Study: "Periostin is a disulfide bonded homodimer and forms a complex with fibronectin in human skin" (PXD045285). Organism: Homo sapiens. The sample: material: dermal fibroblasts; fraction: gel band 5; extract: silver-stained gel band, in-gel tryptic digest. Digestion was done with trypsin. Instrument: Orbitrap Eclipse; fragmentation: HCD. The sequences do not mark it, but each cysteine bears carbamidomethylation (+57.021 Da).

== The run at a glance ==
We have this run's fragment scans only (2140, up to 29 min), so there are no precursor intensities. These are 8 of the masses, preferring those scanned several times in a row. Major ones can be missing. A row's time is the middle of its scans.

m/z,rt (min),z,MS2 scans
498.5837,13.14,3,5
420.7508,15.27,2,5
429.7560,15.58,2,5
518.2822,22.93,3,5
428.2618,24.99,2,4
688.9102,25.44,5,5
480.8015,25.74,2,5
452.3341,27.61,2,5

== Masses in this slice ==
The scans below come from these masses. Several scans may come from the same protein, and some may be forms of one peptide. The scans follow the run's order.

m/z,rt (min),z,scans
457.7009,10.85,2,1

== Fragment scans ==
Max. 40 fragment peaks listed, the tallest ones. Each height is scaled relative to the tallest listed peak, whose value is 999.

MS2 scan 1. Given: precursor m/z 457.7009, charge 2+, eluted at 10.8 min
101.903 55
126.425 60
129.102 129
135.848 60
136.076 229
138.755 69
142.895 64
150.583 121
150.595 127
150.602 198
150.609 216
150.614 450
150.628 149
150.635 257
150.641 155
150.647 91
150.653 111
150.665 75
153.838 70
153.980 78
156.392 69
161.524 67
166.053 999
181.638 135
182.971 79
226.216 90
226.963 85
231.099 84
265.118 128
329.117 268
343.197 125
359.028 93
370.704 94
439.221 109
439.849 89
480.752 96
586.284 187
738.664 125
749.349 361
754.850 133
Best hit: KDVDGAYM[+15.9949] [35%]
Identified fragments:
ion	m/z
y1	166.05
y2	329.12
b3	343.20
b6	586.28
b7	749.35
y2-CH4SO	265.12
imm Y	136.08

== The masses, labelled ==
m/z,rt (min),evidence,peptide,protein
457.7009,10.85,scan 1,KDVDGAYM[+15.9949] (only a guess),"KRT1 (or a close relative), a contaminant, if the peptide is right"